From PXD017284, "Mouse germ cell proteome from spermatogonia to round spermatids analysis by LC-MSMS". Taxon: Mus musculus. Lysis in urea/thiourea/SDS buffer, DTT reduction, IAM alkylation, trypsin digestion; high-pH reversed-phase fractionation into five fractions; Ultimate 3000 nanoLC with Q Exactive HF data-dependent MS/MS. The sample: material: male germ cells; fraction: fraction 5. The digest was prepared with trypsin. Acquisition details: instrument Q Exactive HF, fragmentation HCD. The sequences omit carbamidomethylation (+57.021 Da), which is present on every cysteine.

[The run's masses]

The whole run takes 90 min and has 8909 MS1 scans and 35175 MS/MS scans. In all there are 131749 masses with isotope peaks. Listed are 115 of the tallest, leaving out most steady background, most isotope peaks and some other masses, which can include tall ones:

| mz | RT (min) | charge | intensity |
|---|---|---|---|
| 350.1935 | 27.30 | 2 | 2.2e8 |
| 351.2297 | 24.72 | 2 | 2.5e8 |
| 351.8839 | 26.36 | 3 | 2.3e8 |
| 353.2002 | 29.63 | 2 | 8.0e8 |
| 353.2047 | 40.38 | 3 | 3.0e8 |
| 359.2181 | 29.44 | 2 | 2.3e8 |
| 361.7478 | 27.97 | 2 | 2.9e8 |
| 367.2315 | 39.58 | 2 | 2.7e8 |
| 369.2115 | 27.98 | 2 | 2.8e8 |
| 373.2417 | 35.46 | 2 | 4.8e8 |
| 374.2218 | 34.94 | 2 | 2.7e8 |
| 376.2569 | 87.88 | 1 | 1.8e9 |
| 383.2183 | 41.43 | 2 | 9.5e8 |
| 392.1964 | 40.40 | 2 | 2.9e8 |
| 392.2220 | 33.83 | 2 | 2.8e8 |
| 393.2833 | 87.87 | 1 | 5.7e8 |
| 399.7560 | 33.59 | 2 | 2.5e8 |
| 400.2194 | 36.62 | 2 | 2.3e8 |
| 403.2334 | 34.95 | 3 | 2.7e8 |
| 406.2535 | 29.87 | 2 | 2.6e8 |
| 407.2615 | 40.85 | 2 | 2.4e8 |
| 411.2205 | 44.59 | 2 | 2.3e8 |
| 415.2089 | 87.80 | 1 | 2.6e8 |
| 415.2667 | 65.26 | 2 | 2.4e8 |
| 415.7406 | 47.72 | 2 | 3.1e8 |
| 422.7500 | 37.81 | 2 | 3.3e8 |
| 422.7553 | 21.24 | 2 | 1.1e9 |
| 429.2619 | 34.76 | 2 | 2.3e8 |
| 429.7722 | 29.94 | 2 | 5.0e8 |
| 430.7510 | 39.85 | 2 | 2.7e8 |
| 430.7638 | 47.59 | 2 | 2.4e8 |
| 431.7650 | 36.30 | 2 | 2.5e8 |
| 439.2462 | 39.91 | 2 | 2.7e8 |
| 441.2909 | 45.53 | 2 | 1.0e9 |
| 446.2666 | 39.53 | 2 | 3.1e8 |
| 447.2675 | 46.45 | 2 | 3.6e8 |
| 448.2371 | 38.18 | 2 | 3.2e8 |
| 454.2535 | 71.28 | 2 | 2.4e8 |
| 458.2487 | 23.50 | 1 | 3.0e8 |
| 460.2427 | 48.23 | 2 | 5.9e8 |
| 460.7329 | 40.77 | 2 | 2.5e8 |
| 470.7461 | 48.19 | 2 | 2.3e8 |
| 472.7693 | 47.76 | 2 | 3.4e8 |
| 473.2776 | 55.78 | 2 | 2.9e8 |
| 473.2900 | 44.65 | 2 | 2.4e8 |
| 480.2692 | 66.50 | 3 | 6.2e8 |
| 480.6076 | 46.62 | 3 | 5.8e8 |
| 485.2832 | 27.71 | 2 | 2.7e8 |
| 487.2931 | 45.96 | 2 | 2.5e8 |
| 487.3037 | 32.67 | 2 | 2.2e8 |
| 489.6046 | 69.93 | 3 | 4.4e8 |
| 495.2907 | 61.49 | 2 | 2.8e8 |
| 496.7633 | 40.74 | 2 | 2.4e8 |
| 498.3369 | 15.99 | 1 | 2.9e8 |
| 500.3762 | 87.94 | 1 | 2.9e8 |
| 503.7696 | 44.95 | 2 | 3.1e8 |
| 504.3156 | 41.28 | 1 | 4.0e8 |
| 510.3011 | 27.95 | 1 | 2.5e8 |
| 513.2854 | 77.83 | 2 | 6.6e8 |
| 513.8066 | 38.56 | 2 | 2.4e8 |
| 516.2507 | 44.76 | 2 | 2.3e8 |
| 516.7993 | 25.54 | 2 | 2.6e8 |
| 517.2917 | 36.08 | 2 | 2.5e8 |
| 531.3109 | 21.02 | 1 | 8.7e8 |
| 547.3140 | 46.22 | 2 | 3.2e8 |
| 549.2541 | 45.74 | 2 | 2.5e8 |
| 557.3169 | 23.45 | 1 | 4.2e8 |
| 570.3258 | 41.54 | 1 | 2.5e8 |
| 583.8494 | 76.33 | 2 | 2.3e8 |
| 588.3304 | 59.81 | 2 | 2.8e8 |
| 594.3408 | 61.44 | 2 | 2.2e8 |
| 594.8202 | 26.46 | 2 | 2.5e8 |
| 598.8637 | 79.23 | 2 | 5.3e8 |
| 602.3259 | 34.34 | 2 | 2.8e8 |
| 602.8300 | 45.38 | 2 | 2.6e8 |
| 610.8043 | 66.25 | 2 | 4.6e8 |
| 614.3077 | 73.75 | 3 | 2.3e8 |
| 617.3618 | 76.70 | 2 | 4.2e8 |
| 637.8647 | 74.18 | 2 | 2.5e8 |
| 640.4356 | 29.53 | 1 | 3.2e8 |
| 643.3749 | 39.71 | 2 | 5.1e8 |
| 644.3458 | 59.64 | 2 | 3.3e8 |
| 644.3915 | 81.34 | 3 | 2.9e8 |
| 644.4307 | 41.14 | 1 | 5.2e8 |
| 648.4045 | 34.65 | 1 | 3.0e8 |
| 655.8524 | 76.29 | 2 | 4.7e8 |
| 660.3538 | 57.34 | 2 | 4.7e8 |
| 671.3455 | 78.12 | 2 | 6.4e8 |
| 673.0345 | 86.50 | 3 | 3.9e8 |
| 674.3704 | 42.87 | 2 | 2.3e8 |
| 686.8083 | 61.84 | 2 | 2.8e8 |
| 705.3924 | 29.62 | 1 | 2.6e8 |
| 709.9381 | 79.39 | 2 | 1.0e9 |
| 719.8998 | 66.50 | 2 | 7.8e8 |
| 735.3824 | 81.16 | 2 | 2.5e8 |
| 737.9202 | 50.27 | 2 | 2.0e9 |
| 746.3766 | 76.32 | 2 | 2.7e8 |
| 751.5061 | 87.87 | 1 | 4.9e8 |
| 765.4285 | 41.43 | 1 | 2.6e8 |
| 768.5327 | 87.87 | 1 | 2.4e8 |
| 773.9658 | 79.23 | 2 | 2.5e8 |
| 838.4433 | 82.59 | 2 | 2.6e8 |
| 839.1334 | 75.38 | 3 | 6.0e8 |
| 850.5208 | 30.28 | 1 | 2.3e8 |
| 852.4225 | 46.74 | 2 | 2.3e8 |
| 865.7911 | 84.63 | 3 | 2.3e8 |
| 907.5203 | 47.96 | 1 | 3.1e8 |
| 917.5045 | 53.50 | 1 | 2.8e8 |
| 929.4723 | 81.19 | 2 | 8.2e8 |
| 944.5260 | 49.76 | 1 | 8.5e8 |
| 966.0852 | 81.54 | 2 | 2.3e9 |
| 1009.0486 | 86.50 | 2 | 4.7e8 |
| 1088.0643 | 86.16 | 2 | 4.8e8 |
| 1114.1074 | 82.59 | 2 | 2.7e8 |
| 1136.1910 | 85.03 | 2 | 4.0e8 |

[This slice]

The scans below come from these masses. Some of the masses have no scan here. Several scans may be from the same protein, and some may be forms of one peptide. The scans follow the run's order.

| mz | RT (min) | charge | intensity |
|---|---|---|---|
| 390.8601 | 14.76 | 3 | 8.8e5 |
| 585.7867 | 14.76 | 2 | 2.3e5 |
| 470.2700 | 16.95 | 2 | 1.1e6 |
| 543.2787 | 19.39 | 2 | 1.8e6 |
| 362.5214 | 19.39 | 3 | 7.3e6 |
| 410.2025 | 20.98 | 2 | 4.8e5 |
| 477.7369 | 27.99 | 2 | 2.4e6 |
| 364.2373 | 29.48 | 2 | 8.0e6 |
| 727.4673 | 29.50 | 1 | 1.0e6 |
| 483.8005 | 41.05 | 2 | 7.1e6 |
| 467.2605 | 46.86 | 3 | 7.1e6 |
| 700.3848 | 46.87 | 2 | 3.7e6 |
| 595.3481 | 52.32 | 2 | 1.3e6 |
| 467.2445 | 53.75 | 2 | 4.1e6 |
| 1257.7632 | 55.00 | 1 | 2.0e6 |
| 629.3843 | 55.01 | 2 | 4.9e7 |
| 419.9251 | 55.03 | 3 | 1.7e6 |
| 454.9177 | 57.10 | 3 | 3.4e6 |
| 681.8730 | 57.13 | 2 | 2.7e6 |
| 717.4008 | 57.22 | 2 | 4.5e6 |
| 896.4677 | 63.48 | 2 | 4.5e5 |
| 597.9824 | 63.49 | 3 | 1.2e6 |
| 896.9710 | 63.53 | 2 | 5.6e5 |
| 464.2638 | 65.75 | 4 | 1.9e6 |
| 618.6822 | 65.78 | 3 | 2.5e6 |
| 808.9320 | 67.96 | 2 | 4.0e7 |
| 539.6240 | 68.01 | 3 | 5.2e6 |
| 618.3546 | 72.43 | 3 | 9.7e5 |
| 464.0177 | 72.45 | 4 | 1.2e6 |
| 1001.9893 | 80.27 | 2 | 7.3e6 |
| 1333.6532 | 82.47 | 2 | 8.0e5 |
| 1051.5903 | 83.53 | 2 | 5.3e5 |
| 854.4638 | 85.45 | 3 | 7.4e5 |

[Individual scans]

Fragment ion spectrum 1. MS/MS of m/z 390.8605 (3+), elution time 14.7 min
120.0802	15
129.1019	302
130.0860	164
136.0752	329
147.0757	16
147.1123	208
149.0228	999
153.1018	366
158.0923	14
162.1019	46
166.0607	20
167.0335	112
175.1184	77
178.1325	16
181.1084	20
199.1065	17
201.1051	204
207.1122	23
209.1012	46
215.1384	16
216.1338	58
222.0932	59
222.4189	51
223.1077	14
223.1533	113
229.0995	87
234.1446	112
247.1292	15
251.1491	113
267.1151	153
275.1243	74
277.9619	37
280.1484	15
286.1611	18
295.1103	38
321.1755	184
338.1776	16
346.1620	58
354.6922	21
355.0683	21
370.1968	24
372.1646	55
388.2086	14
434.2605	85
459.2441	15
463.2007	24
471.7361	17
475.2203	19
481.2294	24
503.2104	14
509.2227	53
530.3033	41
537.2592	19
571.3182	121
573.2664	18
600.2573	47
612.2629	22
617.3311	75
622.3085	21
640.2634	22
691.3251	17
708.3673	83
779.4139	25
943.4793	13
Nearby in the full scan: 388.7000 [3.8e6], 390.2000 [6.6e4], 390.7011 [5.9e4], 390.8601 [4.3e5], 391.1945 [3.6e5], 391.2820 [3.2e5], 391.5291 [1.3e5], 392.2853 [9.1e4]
Putative peptide: PMYAHHISSK
ID confidence: 0.99
Explained peaks: y1-H2O at 129.1019 | y1-NH3 at 130.0860 | Y immonium at 136.0752 | y1 at 147.1123 | a2 at 201.1051 | y2-H2O at 216.1338 | b2 at 229.0995 | y2 at 234.1446 | y5++ at 286.1611 | y3 at 321.1755 | int AHH at 346.1620 | y6++ at 354.6922 | int YAH at 372.1646 | int HHI at 388.2086 | y4 at 434.2605 | int AHHI at 459.2441 | b4 at 463.2007 | y8++ at 471.7361 | int YAHH at 509.2227 | y9++ at 537.2592 | y5 at 571.3182 | b5 at 600.2573 | y6 at 708.3673 | y7 at 779.4139

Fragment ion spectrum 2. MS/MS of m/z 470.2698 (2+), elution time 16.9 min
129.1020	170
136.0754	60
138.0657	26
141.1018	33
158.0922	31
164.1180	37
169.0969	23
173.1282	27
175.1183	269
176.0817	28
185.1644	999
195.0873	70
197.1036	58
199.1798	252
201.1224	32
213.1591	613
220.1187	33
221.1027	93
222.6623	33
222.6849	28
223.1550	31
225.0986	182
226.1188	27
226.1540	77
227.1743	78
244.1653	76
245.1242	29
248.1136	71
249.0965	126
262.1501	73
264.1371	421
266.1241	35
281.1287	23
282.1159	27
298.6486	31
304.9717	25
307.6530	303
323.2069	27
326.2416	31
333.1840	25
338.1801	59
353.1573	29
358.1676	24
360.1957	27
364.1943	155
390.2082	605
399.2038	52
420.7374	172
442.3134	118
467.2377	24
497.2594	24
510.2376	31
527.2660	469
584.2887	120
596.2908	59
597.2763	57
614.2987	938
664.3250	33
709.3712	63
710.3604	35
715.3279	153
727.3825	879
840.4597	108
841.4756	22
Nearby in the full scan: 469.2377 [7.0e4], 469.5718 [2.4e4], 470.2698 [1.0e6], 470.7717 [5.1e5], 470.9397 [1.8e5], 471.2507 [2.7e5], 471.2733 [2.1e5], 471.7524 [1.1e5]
Putative peptide: VLLSHGASR
ID confidence: 0.99
Explained peaks: y1-NH3 at 158.0922 | int LS-CO at 173.1282 | y1 at 175.1183 | a2 at 185.1644 | int HG at 195.0873 | int SH-CO at 197.1036 | int LS at 201.1224 | b2 at 213.1591 | int SH at 225.0986 | y2-NH3 at 245.1242 | y2 at 262.1501 | y5++ at 264.1371 | int HGA at 266.1241 | y6-H2O++ at 298.6486 | y6++ at 307.6530 | b3 at 326.2416 | y3 at 333.1840 | int LSH at 338.1801 | int SHGA at 353.1573 | y7++ at 364.1943 | y4 at 390.2082 | y8++ at 420.7374 | y5-NH3 at 510.2376 | y5 at 527.2660 | y6-H2O at 596.2908 | y6-NH3 at 597.2763 | y6 at 614.2987 | y7-H2O at 709.3712 | y7-NH3 at 710.3604 | y7 at 727.3825 | y8 at 840.4597
Apparently also in the isolation window: LLMSHGQR (2+), giving b2 at 227.1743 | y3 at 360.1957 | y4 at 497.2594 | y5 at 584.2887 | y6 at 715.3279

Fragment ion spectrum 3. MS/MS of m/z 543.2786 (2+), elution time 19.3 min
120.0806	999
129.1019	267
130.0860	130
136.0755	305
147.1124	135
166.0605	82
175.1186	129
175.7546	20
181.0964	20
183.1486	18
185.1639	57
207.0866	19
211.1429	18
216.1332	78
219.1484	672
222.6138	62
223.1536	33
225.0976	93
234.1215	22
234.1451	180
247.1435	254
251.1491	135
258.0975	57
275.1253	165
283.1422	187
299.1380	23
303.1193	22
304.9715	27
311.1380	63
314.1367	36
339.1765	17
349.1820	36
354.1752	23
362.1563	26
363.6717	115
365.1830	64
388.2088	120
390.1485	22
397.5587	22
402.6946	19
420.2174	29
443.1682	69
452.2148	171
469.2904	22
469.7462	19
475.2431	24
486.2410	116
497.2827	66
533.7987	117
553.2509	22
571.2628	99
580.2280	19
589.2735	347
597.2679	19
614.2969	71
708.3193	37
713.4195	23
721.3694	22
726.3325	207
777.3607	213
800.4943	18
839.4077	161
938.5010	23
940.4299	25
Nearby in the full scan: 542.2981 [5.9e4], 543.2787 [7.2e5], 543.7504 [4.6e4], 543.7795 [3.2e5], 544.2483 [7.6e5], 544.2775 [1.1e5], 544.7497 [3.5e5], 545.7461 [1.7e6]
Putative peptide: FVIHHSMSK
ID confidence: 0.99
Explained peaks: F immonium at 120.0806 | y1-H2O at 129.1019 | y1-NH3 at 130.0860 | y1 at 147.1124 | int HS-H2O at 207.0866 | y2-H2O at 216.1332 | a2 at 219.1484 | int IH-CO at 223.1536 | int HS at 225.0976 | y2 at 234.1451 | b2 at 247.1435 | int IH at 251.1491 | int HH at 275.1253 | int HHS at 362.1563 | y6++ at 363.6717 | y3 at 365.1830 | int IHH at 388.2088 | y7++ at 420.2174 | int HSMS at 443.1682 | y4 at 452.2148 | a4 at 469.2904 | y8++ at 469.7462 | int IHHS at 475.2431 | b4 at 497.2827 | y5-H2O at 571.2628 | y5 at 589.2735 | y6-H2O at 708.3193 | b6 at 721.3694 | y6 at 726.3325 | y7 at 839.4077 | y8 at 938.5010

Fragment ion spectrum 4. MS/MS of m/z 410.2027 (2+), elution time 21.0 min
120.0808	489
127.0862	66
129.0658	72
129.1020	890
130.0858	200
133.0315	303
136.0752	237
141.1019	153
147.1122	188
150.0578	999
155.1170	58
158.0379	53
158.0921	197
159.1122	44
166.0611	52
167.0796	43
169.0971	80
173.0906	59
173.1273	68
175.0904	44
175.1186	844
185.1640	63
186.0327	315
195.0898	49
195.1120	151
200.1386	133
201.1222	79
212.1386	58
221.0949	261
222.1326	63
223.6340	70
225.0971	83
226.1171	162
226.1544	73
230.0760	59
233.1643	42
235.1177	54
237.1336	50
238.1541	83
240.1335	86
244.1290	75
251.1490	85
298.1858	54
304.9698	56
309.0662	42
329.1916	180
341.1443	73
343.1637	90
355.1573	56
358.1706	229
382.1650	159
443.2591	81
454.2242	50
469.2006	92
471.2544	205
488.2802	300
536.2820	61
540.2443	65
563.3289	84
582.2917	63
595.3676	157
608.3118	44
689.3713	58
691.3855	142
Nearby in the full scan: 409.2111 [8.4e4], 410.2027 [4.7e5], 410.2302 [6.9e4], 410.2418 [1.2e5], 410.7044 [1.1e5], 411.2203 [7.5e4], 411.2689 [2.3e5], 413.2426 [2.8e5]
Putative peptide: KDNIQAM
ID confidence: 0.95
Explained peaks: y1 at 150.0578 | y2 at 221.0949 | b2-H2O at 226.1171 | b2 at 244.1290 | b3-NH3 at 341.1443 | b3 at 358.1706 | a4 at 443.2591 | b4-NH3 at 454.2242 | b4 at 471.2544 | b5-NH3 at 582.2917

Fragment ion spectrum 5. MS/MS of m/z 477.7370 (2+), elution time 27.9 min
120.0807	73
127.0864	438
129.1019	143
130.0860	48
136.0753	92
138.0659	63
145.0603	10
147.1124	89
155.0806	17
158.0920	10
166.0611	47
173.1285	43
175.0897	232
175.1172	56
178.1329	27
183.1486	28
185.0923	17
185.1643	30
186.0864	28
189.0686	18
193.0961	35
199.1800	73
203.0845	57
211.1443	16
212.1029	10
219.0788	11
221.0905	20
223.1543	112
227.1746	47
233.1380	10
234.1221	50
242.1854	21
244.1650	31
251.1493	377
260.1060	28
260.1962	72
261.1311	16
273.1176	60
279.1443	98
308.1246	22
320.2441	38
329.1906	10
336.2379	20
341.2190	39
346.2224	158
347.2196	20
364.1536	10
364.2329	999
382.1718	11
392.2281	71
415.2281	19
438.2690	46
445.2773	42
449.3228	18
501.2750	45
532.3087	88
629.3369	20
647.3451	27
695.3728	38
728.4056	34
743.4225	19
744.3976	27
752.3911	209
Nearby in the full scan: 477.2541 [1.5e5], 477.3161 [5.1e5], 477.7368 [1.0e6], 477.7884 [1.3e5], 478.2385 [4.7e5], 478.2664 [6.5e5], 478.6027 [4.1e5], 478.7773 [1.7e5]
Putative peptide: AMGYSGQLK
ID confidence: 0.99
Explained peaks: y1-H2O at 129.1019 | y1-NH3 at 130.0860 | Y immonium at 136.0753 | y1 at 147.1124 | a2 at 175.0897 | b2 at 203.0845 | y2-H2O at 242.1854 | b3 at 260.1060 | y2 at 260.1962 | int SGQ at 273.1176 | int GYS at 308.1246 | y4 at 445.2773 | y5 at 532.3087 | y6 at 695.3728 | y7 at 752.3911

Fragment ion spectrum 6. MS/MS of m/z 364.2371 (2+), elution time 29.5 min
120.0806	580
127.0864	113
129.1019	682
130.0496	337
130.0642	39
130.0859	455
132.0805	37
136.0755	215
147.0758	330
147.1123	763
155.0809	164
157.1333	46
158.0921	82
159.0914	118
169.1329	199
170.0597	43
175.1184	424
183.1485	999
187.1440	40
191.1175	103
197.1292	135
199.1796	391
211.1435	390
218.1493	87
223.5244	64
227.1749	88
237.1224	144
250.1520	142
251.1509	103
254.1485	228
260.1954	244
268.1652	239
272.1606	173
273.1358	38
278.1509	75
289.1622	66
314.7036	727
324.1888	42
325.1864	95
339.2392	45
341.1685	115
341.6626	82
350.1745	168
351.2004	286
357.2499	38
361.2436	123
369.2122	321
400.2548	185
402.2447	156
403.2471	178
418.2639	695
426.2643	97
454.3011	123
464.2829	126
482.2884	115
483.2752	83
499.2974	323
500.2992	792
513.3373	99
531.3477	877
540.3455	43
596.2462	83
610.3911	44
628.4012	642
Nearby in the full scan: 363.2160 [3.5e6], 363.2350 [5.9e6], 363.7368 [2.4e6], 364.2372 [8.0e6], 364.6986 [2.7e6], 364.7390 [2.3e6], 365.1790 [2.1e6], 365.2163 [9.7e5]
Putative peptide: VPLGTLK
ID confidence: 0.99
Explained peaks: y1-H2O at 129.1019 | y1-NH3 at 130.0859 | y1 at 147.1123 | a2 at 169.1329 | b2 at 197.1292 | int LGT-H2O at 254.1485 | y2 at 260.1954 | int PLG at 268.1652 | int LGT at 272.1606 | y6++ at 314.7036 | y3 at 361.2436 | int PLGT at 369.2122 | y4-H2O at 400.2548 | y4 at 418.2639 | y5-H2O at 513.3373 | y5 at 531.3477 | y6-H2O at 610.3911 | y6 at 628.4012

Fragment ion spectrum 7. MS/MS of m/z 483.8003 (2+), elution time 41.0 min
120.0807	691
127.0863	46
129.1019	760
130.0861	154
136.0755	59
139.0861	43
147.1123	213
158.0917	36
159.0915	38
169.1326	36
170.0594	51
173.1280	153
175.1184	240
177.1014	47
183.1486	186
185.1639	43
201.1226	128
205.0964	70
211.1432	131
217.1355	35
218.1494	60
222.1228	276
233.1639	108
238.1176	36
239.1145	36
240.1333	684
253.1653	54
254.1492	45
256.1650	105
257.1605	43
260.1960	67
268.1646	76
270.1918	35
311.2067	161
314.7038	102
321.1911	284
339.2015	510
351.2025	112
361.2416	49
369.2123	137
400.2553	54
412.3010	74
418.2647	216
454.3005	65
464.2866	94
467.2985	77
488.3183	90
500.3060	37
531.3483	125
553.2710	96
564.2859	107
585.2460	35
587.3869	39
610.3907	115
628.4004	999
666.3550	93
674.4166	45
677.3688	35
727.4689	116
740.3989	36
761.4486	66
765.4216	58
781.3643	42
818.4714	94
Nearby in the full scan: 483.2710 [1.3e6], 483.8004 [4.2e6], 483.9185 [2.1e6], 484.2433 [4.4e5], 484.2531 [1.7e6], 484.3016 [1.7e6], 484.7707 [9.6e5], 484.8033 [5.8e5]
Compared with scan 6, this peptide measures about 239.13 Da heavier. Recurring here: that scan's y1, y2, y3, y4, y5, y6 and y6++.
Putative peptide: [-17.0265]-QKVPLGTLK
ID confidence: 0.99
Explained peaks: y1-H2O at 129.1019 | y1-NH3 at 130.0861 | y1 at 147.1123 | int PL-CO at 183.1486 | y4-NH3++ at 201.1226 | int PL at 211.1432 | b2-H2O at 222.1228 | b2 at 240.1333 | y2 at 260.1960 | int PLG at 268.1646 | a3 at 311.2067 | y6++ at 314.7038 | b3-H2O at 321.1911 | b3 at 339.2015 | y3 at 361.2416 | int PLGT at 369.2123 | y4-H2O at 400.2553 | y4 at 418.2647 | y5 at 531.3483 | y6-H2O at 610.3907 | y6 at 628.4004 | y7 at 727.4689

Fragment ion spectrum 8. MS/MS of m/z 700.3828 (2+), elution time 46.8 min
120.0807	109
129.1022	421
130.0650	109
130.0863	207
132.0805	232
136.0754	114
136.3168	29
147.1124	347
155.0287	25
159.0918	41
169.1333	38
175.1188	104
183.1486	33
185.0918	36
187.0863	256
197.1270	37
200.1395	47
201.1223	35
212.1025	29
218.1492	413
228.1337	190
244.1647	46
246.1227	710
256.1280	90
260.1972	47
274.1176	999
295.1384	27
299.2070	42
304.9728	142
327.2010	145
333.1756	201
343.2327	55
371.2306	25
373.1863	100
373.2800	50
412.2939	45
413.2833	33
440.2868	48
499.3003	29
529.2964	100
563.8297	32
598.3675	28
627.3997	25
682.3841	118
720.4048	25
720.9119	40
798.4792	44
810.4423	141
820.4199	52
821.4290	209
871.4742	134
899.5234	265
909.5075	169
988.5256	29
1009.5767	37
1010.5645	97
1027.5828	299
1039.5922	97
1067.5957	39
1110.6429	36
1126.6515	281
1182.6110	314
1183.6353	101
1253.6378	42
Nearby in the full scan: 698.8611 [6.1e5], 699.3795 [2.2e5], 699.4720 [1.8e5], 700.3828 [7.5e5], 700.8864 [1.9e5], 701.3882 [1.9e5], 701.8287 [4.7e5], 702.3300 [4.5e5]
Putative peptide: SWVQTLRPVN[+0.9840]AK
ID confidence: 0.99
Explained peaks: y1-H2O at 129.1022 | y1-NH3 at 130.0863 | y1 at 147.1124 | W immonium at 159.0918 | int PV-CO at 169.1333 | int PV at 197.1270 | y2-H2O at 200.1395 | y2-NH3 at 201.1223 | y2 at 218.1492 | int VQ at 228.1337 | a2 at 246.1227 | b2 at 274.1176 | y3 at 333.1756 | b3 at 373.1863 | int QTLR at 499.3003 | y5 at 529.2964 | y10++ at 563.8297 | y7 at 798.4792 | b7 at 871.4742 | y8 at 899.5234 | y9-H2O at 1009.5767 | y9-NH3 at 1010.5645 | y9 at 1027.5828 | b9 at 1067.5957 | y10 at 1126.6515 | b10 at 1182.6110

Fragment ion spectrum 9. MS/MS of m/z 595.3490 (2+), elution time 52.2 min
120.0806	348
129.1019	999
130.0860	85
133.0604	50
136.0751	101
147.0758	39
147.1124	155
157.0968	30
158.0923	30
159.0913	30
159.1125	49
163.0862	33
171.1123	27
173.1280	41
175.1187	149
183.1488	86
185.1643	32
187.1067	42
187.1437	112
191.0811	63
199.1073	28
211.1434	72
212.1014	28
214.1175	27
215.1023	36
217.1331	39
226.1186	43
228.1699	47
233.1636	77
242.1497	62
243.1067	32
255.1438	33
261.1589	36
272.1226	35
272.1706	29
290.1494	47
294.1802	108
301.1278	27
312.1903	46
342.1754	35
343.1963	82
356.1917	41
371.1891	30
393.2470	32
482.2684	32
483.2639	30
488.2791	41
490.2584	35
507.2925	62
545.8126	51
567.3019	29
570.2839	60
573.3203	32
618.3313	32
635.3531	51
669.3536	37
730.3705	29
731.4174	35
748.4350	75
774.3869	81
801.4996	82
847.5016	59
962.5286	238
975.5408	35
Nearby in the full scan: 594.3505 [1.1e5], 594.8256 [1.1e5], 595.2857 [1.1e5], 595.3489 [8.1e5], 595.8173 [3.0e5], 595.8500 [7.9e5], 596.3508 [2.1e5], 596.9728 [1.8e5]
Putative peptide: VKDVLQNVFK
ID confidence: 0.99
Explained peaks: F immonium at 120.0806 | y1-H2O at 129.1019 | y1-NH3 at 130.0860 | y1 at 147.1124 | b2-NH3 at 211.1434 | b2 at 228.1699 | y2 at 294.1802 | int QNV at 342.1754 | b3 at 343.1963 | int LQN at 356.1917 | y3 at 393.2470 | y4 at 507.2925 | y9++ at 545.8126 | y5 at 635.3531 | y6 at 748.4350 | y7 at 847.5016 | y8 at 962.5286

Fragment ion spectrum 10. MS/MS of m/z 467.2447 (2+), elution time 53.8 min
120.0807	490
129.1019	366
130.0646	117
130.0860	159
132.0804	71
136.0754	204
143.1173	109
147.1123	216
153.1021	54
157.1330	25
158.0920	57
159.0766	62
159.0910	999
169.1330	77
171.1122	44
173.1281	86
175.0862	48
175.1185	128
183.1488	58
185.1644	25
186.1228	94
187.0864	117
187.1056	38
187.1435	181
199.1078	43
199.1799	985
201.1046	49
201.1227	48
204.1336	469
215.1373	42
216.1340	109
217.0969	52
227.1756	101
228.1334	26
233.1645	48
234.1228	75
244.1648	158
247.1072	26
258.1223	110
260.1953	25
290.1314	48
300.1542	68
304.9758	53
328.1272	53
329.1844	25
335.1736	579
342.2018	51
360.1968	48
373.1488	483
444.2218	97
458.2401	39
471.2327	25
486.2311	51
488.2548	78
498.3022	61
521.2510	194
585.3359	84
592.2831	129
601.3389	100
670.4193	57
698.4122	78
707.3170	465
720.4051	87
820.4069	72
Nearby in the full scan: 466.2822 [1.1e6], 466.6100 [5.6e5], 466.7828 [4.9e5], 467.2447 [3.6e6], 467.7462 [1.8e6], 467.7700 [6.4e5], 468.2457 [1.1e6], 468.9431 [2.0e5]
Putative peptide: LIDAWMGK
ID confidence: 0.99
Explained peaks: y1-H2O at 129.1019 | y1-NH3 at 130.0860 | y1 at 147.1123 | W immonium at 159.0910 | y2-H2O at 186.1228 | y2-NH3 at 187.1056 | a2 at 199.1799 | y2 at 204.1336 | b2 at 227.1756 | int AW at 258.1223 | int IDA at 300.1542 | y3 at 335.1736 | b3 at 342.2018 | int DAW at 373.1488 | p-H2O++ at 458.2401 | int IDAW at 486.2311 | y4 at 521.2510 | y5 at 592.2831 | y6 at 707.3170 | y7 at 820.4069

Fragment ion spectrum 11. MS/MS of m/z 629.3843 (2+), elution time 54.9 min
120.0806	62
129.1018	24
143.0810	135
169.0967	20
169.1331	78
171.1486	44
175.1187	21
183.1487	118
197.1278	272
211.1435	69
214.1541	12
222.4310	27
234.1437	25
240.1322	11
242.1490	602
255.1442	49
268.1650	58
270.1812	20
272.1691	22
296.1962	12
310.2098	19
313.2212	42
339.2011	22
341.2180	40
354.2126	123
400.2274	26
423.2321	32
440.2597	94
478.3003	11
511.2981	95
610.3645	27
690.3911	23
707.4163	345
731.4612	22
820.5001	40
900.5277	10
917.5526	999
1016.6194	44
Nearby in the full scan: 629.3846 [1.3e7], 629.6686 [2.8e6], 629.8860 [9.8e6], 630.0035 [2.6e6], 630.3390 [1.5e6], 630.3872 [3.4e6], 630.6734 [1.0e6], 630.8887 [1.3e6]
Putative peptide: AAVVPLPVAPAPR
ID confidence: 0.99
Explained peaks: b2 at 143.0810 | int AP at 169.0967 | int VP-CO at 169.1331 | y1 at 175.1187 | int PL-CO at 183.1487 | int VP at 197.1278 | int PL at 211.1435 | a3 at 214.1541 | int APA at 240.1322 | b3 at 242.1490 | y2-NH3 at 255.1442 | int PVA at 268.1650 | int AVV at 270.1812 | y2 at 272.1691 | int VVP at 296.1962 | int VPL at 310.2098 | a4 at 313.2212 | int VAPA at 339.2011 | b4 at 341.2180 | y7++ at 354.2126 | y4-NH3 at 423.2321 | y4 at 440.2597 | int PLPVA at 478.3003 | y5 at 511.2981 | y6 at 610.3645 | y7-NH3 at 690.3911 | y7 at 707.4163 | y8 at 820.5001 | y9-NH3 at 900.5277 | y9 at 917.5526 | y10 at 1016.6194

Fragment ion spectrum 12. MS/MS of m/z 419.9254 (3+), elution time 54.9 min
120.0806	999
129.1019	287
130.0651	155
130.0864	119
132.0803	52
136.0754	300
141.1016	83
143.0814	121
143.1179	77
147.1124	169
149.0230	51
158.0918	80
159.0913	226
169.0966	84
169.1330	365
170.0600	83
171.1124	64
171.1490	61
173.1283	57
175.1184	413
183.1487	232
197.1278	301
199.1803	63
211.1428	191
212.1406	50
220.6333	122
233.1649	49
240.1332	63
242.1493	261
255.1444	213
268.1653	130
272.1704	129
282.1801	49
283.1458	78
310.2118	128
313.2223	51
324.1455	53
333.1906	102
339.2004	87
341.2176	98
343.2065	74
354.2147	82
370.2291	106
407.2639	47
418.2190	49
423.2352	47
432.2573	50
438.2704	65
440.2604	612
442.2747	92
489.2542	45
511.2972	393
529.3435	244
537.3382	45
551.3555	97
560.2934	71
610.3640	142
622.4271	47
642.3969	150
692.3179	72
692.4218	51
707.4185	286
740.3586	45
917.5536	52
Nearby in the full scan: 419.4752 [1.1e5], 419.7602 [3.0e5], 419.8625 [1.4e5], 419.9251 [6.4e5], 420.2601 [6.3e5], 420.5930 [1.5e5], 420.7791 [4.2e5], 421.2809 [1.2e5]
Same neutral mass as scan 11, at another charge and at about the same time. The peaks in common include scan 11's y1, y2, y4, y5, y6, y7, y7++ and y9.
Putative peptide: AAVVPLPVAPAPR
ID confidence: 0.99
Explained peaks: b2 at 143.0814 | y1-NH3 at 158.0918 | y1 at 175.1184 | y4++ at 220.6333 | int APA at 240.1332 | b3 at 242.1493 | y2-NH3 at 255.1444 | int PVA at 268.1653 | y2 at 272.1704 | int VPL at 310.2118 | a4 at 313.2223 | int VAPA at 339.2004 | b4 at 341.2176 | y3 at 343.2065 | y7++ at 354.2147 | int VPLP at 407.2639 | y4-NH3 at 423.2352 | b5 at 438.2704 | y4 at 440.2604 | y5 at 511.2972 | b6 at 551.3555 | y6 at 610.3640 | y7 at 707.4185 | y9 at 917.5536

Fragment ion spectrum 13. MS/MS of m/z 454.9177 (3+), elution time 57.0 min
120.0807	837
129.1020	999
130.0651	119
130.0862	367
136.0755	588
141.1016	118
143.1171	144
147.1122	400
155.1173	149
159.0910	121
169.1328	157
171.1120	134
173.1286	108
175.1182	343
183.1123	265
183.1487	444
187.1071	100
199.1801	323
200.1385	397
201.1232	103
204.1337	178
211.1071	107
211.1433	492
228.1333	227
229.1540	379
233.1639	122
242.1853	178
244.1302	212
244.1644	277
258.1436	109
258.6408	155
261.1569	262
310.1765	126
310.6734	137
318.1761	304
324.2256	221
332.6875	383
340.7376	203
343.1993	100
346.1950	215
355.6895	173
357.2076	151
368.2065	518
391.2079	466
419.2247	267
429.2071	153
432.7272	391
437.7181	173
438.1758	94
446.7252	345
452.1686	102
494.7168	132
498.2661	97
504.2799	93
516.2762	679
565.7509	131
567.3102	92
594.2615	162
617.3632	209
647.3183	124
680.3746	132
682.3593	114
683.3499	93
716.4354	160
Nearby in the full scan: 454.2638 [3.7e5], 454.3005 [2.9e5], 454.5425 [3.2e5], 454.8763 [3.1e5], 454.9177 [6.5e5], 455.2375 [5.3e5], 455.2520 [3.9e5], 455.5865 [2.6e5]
Putative peptide: KDIFLVMPTGGGK
ID confidence: 0.99
Explained peaks: F immonium at 120.0807 | y1-H2O at 129.1020 | y1-NH3 at 130.0862 | y1 at 147.1122 | y2-NH3 at 187.1071 | y2 at 204.1337 | b2 at 244.1302 | y6++ at 258.6408 | y3 at 261.1569 | y4 at 318.1761 | b3 at 357.2076 | y5 at 419.2247 | y6-H2O at 498.2661 | b4 at 504.2799 | y6 at 516.2762 | b5 at 617.3632 | y7 at 647.3183 | b6 at 716.4354

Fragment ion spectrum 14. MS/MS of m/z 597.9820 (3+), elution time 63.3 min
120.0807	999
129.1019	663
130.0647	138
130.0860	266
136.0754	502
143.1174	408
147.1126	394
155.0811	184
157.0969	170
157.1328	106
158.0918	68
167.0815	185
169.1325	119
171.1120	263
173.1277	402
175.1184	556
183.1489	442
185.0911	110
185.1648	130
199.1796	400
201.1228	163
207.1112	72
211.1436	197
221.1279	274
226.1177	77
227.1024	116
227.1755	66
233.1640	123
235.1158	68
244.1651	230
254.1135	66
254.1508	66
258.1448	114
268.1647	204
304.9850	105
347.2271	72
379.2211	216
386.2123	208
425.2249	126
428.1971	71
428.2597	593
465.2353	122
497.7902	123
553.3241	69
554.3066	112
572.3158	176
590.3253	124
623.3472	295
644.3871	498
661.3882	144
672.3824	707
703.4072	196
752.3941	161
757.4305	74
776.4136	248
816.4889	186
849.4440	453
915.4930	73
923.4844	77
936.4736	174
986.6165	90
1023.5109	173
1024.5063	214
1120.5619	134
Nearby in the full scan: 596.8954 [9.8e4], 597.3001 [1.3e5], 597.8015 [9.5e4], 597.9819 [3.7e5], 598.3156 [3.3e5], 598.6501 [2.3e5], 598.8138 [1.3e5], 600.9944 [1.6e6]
Putative peptide: RVTAPFPSSPESFITR
ID confidence: 0.99
Explained peaks: b2-NH3++ at 120.0807 | y1-NH3 at 158.0918 | y1 at 175.1184 | b5-H2O++ at 254.1508 | y7++ at 425.2249 | b4 at 428.2597 | y5 at 623.3472 | a6 at 644.3871 | b6 at 672.3824 | y6 at 752.3941 | y7 at 849.4440 | y8 at 936.4736 | y9 at 1023.5109 | y9 isotope at 1024.5063 | y10 at 1120.5619

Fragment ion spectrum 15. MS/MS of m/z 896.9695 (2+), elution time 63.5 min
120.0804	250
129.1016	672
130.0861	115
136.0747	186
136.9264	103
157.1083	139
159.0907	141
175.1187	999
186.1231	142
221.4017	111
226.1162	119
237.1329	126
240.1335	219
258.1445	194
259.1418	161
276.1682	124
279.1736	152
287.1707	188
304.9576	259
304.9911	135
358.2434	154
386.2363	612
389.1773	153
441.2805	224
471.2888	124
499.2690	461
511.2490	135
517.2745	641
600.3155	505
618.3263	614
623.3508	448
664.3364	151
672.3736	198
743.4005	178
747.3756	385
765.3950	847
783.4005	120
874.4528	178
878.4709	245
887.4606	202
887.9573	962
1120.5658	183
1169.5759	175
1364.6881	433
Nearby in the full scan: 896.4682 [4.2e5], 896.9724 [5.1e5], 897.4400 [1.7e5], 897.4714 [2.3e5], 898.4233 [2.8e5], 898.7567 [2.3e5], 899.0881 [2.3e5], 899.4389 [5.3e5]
Putative peptide: RVTAPFPSSPESFITR selected as M+1
ID confidence: 0.85
Explained peaks: F immonium at 120.0804 | y1-H2O at 157.1083 | y1 at 175.1187 | y2-NH3 at 259.1418 | y2 at 276.1682 | y5 at 623.3508 | b6 at 672.3736 | p-H2O++ at 887.4606 | p-NH3++ at 887.9573 | y10 at 1120.5658 | b11 at 1169.5759 | y12 at 1364.6881

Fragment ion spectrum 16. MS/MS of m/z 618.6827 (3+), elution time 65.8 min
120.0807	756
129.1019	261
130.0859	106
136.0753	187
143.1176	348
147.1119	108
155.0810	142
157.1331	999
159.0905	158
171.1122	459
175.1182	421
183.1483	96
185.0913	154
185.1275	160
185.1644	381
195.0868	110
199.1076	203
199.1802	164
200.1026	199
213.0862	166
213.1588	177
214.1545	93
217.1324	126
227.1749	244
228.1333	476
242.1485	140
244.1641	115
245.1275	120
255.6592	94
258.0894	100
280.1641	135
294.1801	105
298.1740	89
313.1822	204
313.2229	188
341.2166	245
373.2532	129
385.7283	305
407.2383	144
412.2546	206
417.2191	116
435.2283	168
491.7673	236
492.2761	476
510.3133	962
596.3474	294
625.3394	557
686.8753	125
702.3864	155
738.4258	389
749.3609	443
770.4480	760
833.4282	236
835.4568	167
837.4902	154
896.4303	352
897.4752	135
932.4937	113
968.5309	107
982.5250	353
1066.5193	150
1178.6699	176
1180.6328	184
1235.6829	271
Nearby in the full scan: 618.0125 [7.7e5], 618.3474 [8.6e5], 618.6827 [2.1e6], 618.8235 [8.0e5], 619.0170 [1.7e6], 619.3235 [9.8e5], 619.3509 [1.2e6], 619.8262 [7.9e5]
Putative peptide: AIPSLHGPLMVLN[+0.9840]HVVR
ID confidence: 0.99
Explained peaks: a2 at 157.1331 | y1 at 175.1182 | b2 at 185.1275 | y4++ at 255.6592 | int IPS-H2O at 280.1641 | int IPS at 298.1740 | y3 at 373.2532 | y4 at 510.3133 | y5 at 625.3394 | y12++ at 686.8753 | y6 at 738.4258 | y15++ at 835.4568 | y7 at 837.4902 | y8 at 968.5309 | y10 at 1178.6699 | y11 at 1235.6829

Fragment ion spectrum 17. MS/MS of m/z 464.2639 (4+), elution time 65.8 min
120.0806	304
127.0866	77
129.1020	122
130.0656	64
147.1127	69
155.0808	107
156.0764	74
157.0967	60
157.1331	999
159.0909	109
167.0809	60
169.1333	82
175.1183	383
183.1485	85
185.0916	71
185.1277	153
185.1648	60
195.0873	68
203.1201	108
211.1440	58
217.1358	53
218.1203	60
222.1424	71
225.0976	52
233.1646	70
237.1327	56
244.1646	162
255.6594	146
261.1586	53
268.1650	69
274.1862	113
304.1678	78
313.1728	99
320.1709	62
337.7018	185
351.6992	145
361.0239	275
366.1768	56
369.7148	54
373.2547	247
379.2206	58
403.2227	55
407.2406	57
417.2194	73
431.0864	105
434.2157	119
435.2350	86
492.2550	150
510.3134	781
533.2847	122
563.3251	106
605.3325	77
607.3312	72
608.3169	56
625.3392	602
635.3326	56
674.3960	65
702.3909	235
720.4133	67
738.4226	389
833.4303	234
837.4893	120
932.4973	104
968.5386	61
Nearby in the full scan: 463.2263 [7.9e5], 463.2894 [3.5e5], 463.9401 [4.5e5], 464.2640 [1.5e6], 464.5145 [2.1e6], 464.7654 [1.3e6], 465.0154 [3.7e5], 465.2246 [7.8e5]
Same neutral mass as scan 16, at another charge and at about the same time. Shared peaks include scan 16's y1, y3, y4, y4++, y5, y6, y7 and y8.
Putative peptide: AIPSLHGPLMVLN[+0.9840]HVVR
ID confidence: 0.99
Explained peaks: int GP-CO at 127.0866 | int GP at 155.0808 | int PS-CO at 157.0967 | a2 at 157.1331 | int PS-H2O at 167.0809 | y1 at 175.1183 | int IP-CO at 183.1485 | int PS at 185.0916 | b2 at 185.1277 | int HG at 195.0873 | int IP at 211.1440 | int HV at 237.1327 | y4++ at 255.6594 | int GPL at 268.1650 | y2 at 274.1862 | y5++ at 313.1728 | int LN[+0.9840]H at 366.1768 | y6++ at 369.7148 | y3 at 373.2547 | int PSLH at 435.2350 | int PSLHG at 492.2550 | y4 at 510.3134 | y5-NH3 at 608.3169 | y5 at 625.3392 | y6 at 738.4226 | y7 at 837.4893 | y8 at 968.5386

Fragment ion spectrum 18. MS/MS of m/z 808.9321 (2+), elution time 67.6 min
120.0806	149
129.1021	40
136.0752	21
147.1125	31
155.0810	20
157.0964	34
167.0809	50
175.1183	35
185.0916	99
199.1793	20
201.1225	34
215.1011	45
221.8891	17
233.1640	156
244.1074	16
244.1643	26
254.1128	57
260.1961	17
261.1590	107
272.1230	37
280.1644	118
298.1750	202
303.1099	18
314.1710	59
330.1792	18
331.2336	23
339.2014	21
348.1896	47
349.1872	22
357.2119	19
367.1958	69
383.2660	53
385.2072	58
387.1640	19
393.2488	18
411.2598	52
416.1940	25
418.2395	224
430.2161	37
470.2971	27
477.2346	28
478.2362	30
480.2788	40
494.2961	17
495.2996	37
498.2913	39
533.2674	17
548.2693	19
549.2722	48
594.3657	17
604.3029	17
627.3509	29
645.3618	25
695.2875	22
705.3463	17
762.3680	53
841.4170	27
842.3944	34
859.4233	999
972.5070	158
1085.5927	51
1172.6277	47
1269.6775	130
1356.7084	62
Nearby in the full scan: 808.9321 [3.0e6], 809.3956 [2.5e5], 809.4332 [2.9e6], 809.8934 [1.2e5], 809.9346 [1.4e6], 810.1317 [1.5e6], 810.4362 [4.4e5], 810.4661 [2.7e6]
Putative peptide: FLSPSLLPGTADGVSR
ID confidence: 0.99
Explained peaks: F immonium at 120.0806 | int GV-CO at 129.1021 | int PG at 155.0810 | int GV at 157.0964 | int SP-H2O at 167.0809 | y1 at 175.1183 | int SP at 185.0916 | int LS at 201.1225 | a2 at 233.1640 | int SPS-H2O at 254.1128 | b2 at 261.1590 | int SPS at 272.1230 | int LSP-H2O at 280.1644 | int LSP at 298.1750 | b3-H2O at 330.1792 | b3 at 348.1896 | int LSPS at 385.2072 | int PSLL at 411.2598 | y4 at 418.2395 | y9++ at 430.2161 | y5 at 533.2674 | y6 at 604.3029 | b6-H2O at 627.3509 | b6 at 645.3618 | y7 at 705.3463 | y8 at 762.3680 | y9-H2O at 841.4170 | y9-NH3 at 842.3944 | y9 at 859.4233 | y10 at 972.5070 | y11 at 1085.5927 | y12 at 1172.6277 | y13 at 1269.6775 | y14 at 1356.7084

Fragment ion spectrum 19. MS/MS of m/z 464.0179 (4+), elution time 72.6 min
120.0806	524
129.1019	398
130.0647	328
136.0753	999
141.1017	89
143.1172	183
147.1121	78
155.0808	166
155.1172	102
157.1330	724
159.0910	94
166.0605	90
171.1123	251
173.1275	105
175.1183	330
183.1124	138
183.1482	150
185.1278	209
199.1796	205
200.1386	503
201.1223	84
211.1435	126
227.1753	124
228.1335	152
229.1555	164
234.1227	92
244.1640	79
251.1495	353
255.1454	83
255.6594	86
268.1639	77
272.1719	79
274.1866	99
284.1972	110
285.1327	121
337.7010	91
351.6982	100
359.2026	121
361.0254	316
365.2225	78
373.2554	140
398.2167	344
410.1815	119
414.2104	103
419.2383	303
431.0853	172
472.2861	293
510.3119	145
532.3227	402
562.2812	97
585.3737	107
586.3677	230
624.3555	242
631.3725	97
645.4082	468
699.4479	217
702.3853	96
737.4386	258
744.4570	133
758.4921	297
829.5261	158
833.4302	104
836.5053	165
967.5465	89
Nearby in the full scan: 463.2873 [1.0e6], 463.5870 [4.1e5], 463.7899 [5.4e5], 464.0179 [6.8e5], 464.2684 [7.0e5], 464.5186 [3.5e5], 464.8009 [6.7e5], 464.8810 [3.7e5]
Against scan 16, this peptide measures about 0.98 Da lighter. The peaks in common include that scan's b2, y1, y3, y4 and y4++. Shifted by that mass: that scan's y5 to 624.3555, y6 to 737.4386, y7 to 836.5053, y8 to 967.5465.
Putative peptide: AIPSLHGPLMVLNHVVR
ID confidence: 0.99
Explained peaks: a2 at 157.1330 | y1 at 175.1183 | b2 at 185.1278 | y4++ at 255.6594 | y2 at 274.1866 | y3 at 373.2554 | y4 at 510.3119 | y5 at 624.3555 | y6 at 737.4386 | y7 at 836.5053 | y8 at 967.5465
Apparently also in the isolation window: VAIIIPFR (2+), giving b2 at 171.1123 | b3 at 284.1972 | y3 at 419.2383 | y4 at 532.3227 | y5 at 645.4082 | y6 at 758.4921 | y7 at 829.5261

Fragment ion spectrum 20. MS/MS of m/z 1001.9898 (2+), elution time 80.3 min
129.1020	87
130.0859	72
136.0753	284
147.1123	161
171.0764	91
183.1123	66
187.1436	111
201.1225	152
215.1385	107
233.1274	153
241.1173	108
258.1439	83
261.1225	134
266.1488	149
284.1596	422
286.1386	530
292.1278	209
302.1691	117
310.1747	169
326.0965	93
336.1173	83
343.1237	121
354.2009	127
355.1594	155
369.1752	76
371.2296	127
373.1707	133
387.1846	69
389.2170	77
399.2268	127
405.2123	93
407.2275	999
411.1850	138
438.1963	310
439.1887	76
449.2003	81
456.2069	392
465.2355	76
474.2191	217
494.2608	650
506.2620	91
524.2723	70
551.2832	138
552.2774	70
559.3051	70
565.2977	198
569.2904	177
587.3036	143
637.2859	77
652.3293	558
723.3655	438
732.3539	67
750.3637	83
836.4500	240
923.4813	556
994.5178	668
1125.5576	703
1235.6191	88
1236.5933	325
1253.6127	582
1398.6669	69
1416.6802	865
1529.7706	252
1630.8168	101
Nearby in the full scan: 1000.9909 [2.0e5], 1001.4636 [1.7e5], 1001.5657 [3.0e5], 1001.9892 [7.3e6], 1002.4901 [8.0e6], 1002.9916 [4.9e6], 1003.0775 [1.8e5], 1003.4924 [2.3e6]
Putative peptide: GDISTLYQMASLASASPYK
ID confidence: 0.99
Explained peaks: y1-H2O at 129.1020 | y1-NH3 at 130.0859 | Y immonium at 136.0753 | y1 at 147.1123 | int IS-H2O at 183.1123 | int TL-CO at 187.1436 | int IS at 201.1225 | int TL at 215.1385 | int PY-CO at 233.1274 | a3 at 258.1439 | int PY at 261.1225 | int IST-H2O at 284.1596 | b3 at 286.1386 | int YQ at 292.1278 | int IST at 302.1691 | y2 at 310.1747 | b4-H2O at 355.1594 | b4 at 373.1707 | y3-H2O at 389.2170 | int LYQ at 405.2123 | y3 at 407.2275 | b5-H2O at 456.2069 | int STLY at 465.2355 | b5 at 474.2191 | y4 at 494.2608 | int TLYQ at 506.2620 | a6 at 559.3051 | y5 at 565.2977 | b6-H2O at 569.2904 | b6 at 587.3036 | y6 at 652.3293 | y7 at 723.3655 | b7-H2O at 732.3539 | b7 at 750.3637 | y8 at 836.4500 | y9 at 923.4813 | y10 at 994.5178 | y11 at 1125.5576 | y12-NH3 at 1236.5933 | y12 at 1253.6127 | y13-H2O at 1398.6669 | y13 at 1416.6802 | y14 at 1529.7706 | y15 at 1630.8168

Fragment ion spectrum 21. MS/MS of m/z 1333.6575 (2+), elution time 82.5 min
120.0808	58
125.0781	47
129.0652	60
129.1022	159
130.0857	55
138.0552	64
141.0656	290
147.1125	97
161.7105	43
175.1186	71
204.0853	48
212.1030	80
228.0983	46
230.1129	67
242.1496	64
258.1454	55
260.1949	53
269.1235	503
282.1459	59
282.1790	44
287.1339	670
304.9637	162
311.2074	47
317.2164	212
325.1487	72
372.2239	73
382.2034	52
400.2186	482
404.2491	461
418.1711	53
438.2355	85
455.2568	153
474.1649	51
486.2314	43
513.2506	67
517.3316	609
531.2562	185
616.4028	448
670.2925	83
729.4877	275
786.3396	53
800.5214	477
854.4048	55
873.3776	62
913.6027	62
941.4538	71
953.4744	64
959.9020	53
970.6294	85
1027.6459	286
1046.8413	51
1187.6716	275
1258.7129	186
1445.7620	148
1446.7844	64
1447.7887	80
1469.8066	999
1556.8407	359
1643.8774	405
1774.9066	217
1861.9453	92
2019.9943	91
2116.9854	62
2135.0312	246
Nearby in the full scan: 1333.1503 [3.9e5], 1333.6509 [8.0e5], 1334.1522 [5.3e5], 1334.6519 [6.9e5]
Putative peptide: GTQLMNGTSMSSPNACGGIALVLSGLK selected as M+2
ID confidence: 0.50
Alternative assignments: GTQLMN[+0.9840]GTSMSSPNACGGIALVLSGLK selected as M+1 0.50
Either deamidation, or the instrument picked a heavier isotope.
Explained peaks (best match): y1-H2O at 129.1022 | y1-NH3 at 130.0857 | b2-H2O at 141.0656 | y1 at 147.1125 | int PN at 212.1030 | int TQ at 230.1129 | int QL at 242.1496 | int LSG at 258.1454 | y2 at 260.1949 | b3-H2O at 269.1235 | b3 at 287.1339 | y3 at 317.2164 | a4 at 372.2239 | b4-H2O at 382.2034 | b4 at 400.2186 | y4 at 404.2491 | b5-H2O at 513.2506 | y5 at 517.3316 | b5 at 531.2562 | y6 at 616.4028 | y7 at 729.4877 | b8-NH3 at 786.3396 | y8 at 800.5214 | b9-NH3 at 873.3776 | y9 at 913.6027 | y10 at 970.6294 | y11 at 1027.6459 | y12 at 1187.6716 | y13 at 1258.7129 | y15 at 1469.8066 | y16 at 1556.8407 | y17 at 1643.8774 | y18 at 1774.9066 | y19 at 1861.9453 | y21 at 2019.9943

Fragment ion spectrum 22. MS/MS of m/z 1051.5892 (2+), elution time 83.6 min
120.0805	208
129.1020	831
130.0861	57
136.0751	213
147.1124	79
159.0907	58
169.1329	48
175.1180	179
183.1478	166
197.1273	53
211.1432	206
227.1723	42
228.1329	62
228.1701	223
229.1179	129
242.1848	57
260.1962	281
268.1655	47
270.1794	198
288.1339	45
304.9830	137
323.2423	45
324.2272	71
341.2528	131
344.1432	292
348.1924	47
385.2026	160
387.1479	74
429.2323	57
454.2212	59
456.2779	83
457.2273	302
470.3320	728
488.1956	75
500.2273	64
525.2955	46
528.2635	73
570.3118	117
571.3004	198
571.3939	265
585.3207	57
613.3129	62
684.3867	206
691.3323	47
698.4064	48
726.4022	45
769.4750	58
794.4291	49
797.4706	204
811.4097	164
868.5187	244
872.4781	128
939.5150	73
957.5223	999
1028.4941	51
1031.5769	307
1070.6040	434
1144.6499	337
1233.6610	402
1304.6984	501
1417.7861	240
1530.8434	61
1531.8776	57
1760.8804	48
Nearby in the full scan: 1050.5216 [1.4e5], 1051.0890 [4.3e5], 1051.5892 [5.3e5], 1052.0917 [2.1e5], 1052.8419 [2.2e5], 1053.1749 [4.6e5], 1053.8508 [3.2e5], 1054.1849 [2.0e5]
Putative peptide: VKLDDLLAYLPSSDTPLLK selected as M+1
ID confidence: 0.99
Explained peaks: y1-H2O at 129.1020 | y1-NH3 at 130.0861 | Y immonium at 136.0751 | y1 at 147.1124 | b2-NH3 at 211.1432 | int LL at 227.1723 | b2 at 228.1701 | int LD at 229.1179 | y2-H2O at 242.1848 | y2 at 260.1962 | b3-H2O at 323.2423 | b3-NH3 at 324.2272 | b3 at 341.2528 | int LDD at 344.1432 | int LAY at 348.1924 | int PSSD at 387.1479 | b4 at 456.2779 | int LDDL at 457.2273 | y4 at 470.3320 | int PSSDT at 488.1956 | b5 at 571.3004 | b6 at 684.3867 | a7 at 769.4750 | b7 at 797.4706 | b8 at 868.5187 | y9-H2O at 939.5150 | y9 at 957.5223 | b9 at 1031.5769 | y10 at 1070.6040 | b10 at 1144.6499 | y11 at 1233.6610 | y12 at 1304.6984 | y13 at 1417.7861 | y14 at 1530.8434

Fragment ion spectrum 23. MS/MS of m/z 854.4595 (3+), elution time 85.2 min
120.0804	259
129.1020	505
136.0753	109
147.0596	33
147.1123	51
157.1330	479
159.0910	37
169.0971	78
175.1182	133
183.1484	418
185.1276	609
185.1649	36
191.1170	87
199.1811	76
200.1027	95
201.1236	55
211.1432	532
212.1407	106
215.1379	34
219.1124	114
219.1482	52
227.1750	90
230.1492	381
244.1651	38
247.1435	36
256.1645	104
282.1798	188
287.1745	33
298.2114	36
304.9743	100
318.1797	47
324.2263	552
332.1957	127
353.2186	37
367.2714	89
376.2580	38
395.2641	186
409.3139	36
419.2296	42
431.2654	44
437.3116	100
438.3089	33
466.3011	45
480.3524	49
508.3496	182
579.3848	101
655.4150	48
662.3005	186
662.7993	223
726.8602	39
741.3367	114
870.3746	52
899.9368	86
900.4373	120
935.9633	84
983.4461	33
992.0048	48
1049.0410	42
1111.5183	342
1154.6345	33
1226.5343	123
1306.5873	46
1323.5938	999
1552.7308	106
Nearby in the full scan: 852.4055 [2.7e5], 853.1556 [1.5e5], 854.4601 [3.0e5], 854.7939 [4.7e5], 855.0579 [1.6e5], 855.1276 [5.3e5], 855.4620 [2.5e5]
Putative peptide: ALAPLLLAFVTKPN[+0.9840]GALETCSFAR
ID confidence: 0.99
Explained peaks: F immonium at 120.0804 | a2 at 157.1330 | int AP at 169.0971 | y1 at 175.1182 | int PL-CO at 183.1484 | b2 at 185.1276 | int AF-CO at 191.1170 | int LL-CO at 199.1811 | int VT at 201.1236 | int PL at 211.1432 | int TK-H2O at 212.1407 | int AF at 219.1124 | int FV-CO at 219.1482 | int LL at 227.1750 | int TK at 230.1492 | int FV at 247.1435 | b3 at 256.1645 | int LAP at 282.1798 | int LLA at 298.2114 | int AFV at 318.1797 | int PLL at 324.2263 | int LAF at 332.1957 | b4 at 353.2186 | int LAPL at 395.2641 | int AFVT at 419.2296 | int LAFV at 431.2654 | int PLLL at 437.3116 | a5 at 438.3089 | b5 at 466.3011 | int PLLLA at 508.3496 | b6 at 579.3848 | int PLLLAF at 655.4150 | y12++ at 662.3005 | y12++ isotope at 662.7993 | y6 at 741.3367 | y7 at 870.3746 | y16++ at 899.9368 | y16++ isotope at 900.4373 | y8 at 983.4461 | y18++ at 992.0048 | y10 at 1111.5183 | y11 at 1226.5343 | y12 at 1323.5938 | y14 at 1552.7308

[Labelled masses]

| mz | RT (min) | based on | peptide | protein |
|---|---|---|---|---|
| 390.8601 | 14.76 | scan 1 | PMYAHHISSK | Thoc2 |
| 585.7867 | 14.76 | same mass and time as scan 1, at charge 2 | PMYAHHISSK | Thoc2 |
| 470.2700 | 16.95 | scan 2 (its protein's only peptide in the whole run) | VLLSHGASR | Bard1 (rests on one peptide) |
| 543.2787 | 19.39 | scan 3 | FVIHHSMSK | Recql |
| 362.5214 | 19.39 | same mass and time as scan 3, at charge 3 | FVIHHSMSK | Recql |
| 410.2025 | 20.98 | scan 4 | KDNIQAM | Ddx6 |
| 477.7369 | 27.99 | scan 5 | AMGYSGQLK | Thoc2 |
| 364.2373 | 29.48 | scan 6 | VPLGTLK | Morc2a |
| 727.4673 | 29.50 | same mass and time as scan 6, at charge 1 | VPLGTLK | Morc2a |
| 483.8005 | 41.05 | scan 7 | [-17.0265]-QKVPLGTLK | Morc2a |
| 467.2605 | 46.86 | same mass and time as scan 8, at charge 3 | SWVQTLRPVN[+0.9840]AK | Tpp2 |
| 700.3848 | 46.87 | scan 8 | SWVQTLRPVN[+0.9840]AK | Tpp2 |
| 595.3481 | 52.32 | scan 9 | VKDVLQNVFK | Recql |
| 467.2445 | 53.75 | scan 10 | LIDAWMGK | Recql |
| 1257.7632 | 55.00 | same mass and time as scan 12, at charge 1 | AAVVPLPVAPAPR | M1ap |
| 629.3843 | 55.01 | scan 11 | AAVVPLPVAPAPR | M1ap |
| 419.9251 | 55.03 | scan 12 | AAVVPLPVAPAPR | M1ap |
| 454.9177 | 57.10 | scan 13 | KDIFLVMPTGGGK | Recql |
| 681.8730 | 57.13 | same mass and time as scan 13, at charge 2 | KDIFLVMPTGGGK | Recql |
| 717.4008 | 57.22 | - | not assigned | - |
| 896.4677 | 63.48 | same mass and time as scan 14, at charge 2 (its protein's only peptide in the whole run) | RVTAPFPSSPESFITR | Ncoa3 (rests on one peptide) |
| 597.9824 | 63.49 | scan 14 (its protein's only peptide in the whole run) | RVTAPFPSSPESFITR | Ncoa3 (rests on one peptide) |
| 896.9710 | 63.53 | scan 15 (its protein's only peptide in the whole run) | RVTAPFPSSPESFITR selected as M+1 | Ncoa3 (rests on one peptide) |
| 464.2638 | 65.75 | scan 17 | AIPSLHGPLMVLN[+0.9840]HVVR | Rangap1 |
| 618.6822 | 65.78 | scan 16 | AIPSLHGPLMVLN[+0.9840]HVVR | Rangap1 |
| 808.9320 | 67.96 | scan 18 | FLSPSLLPGTADGVSR | M1ap |
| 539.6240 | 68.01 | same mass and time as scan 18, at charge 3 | FLSPSLLPGTADGVSR | M1ap |
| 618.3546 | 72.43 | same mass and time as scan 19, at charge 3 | AIPSLHGPLMVLNHVVR | Rangap1 |
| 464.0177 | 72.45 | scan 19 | AIPSLHGPLMVLNHVVR | Rangap1 |
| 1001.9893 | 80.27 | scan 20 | GDISTLYQMASLASASPYK | M1ap |
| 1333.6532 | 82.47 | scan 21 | GTQLMNGTSMSSPNACGGIALVLSGLK selected as M+2 (uncertain) | Tpp2 |
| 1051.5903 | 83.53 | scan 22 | VKLDDLLAYLPSSDTPLLK selected as M+1 | Cog1 |
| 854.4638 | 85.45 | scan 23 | ALAPLLLAFVTKPN[+0.9840]GALETCSFAR | Rangap1 |

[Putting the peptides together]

- Scans 1 and 5: 2 peptides of THO complex subunit 2 (Thoc2, B1AZI6). These scans cover residues 820-829 and 1166-1174 of its 1594 residues.
- Scans 3, 9, 10 and 13: 4 peptides of ATP-dependent DNA helicase Q1 (Recql, Q9Z129). These scans cover residues 79-88, 107-119, 385-393 and 515-522 of its 648 residues.
- Scans 6 and 7: 2 peptides of ATPase MORC2A (Morc2a, Q69ZX6). These scans cover residues 543-551 of its 1030 residues.
- Scans 8 and 21: 2 peptides of Tripeptidyl-peptidase 2 (Tpp2, Q64514). These scans cover residues 441-467 and 792-803 of its 1262 residues.
- Scans 11, 12, 18 and 20: 3 peptides of Meiosis 1 arrest protein (M1ap, Q9Z0E1). These scans cover residues 267-282, 288-306 and 485-497 of its 529 residues.
- Scans 16, 17, 19 and 23: 2 peptides of Ran GTPase-activating protein 1 (Rangap1, P46061). These scans cover residues 533-549 and 556-579 of its 589 residues.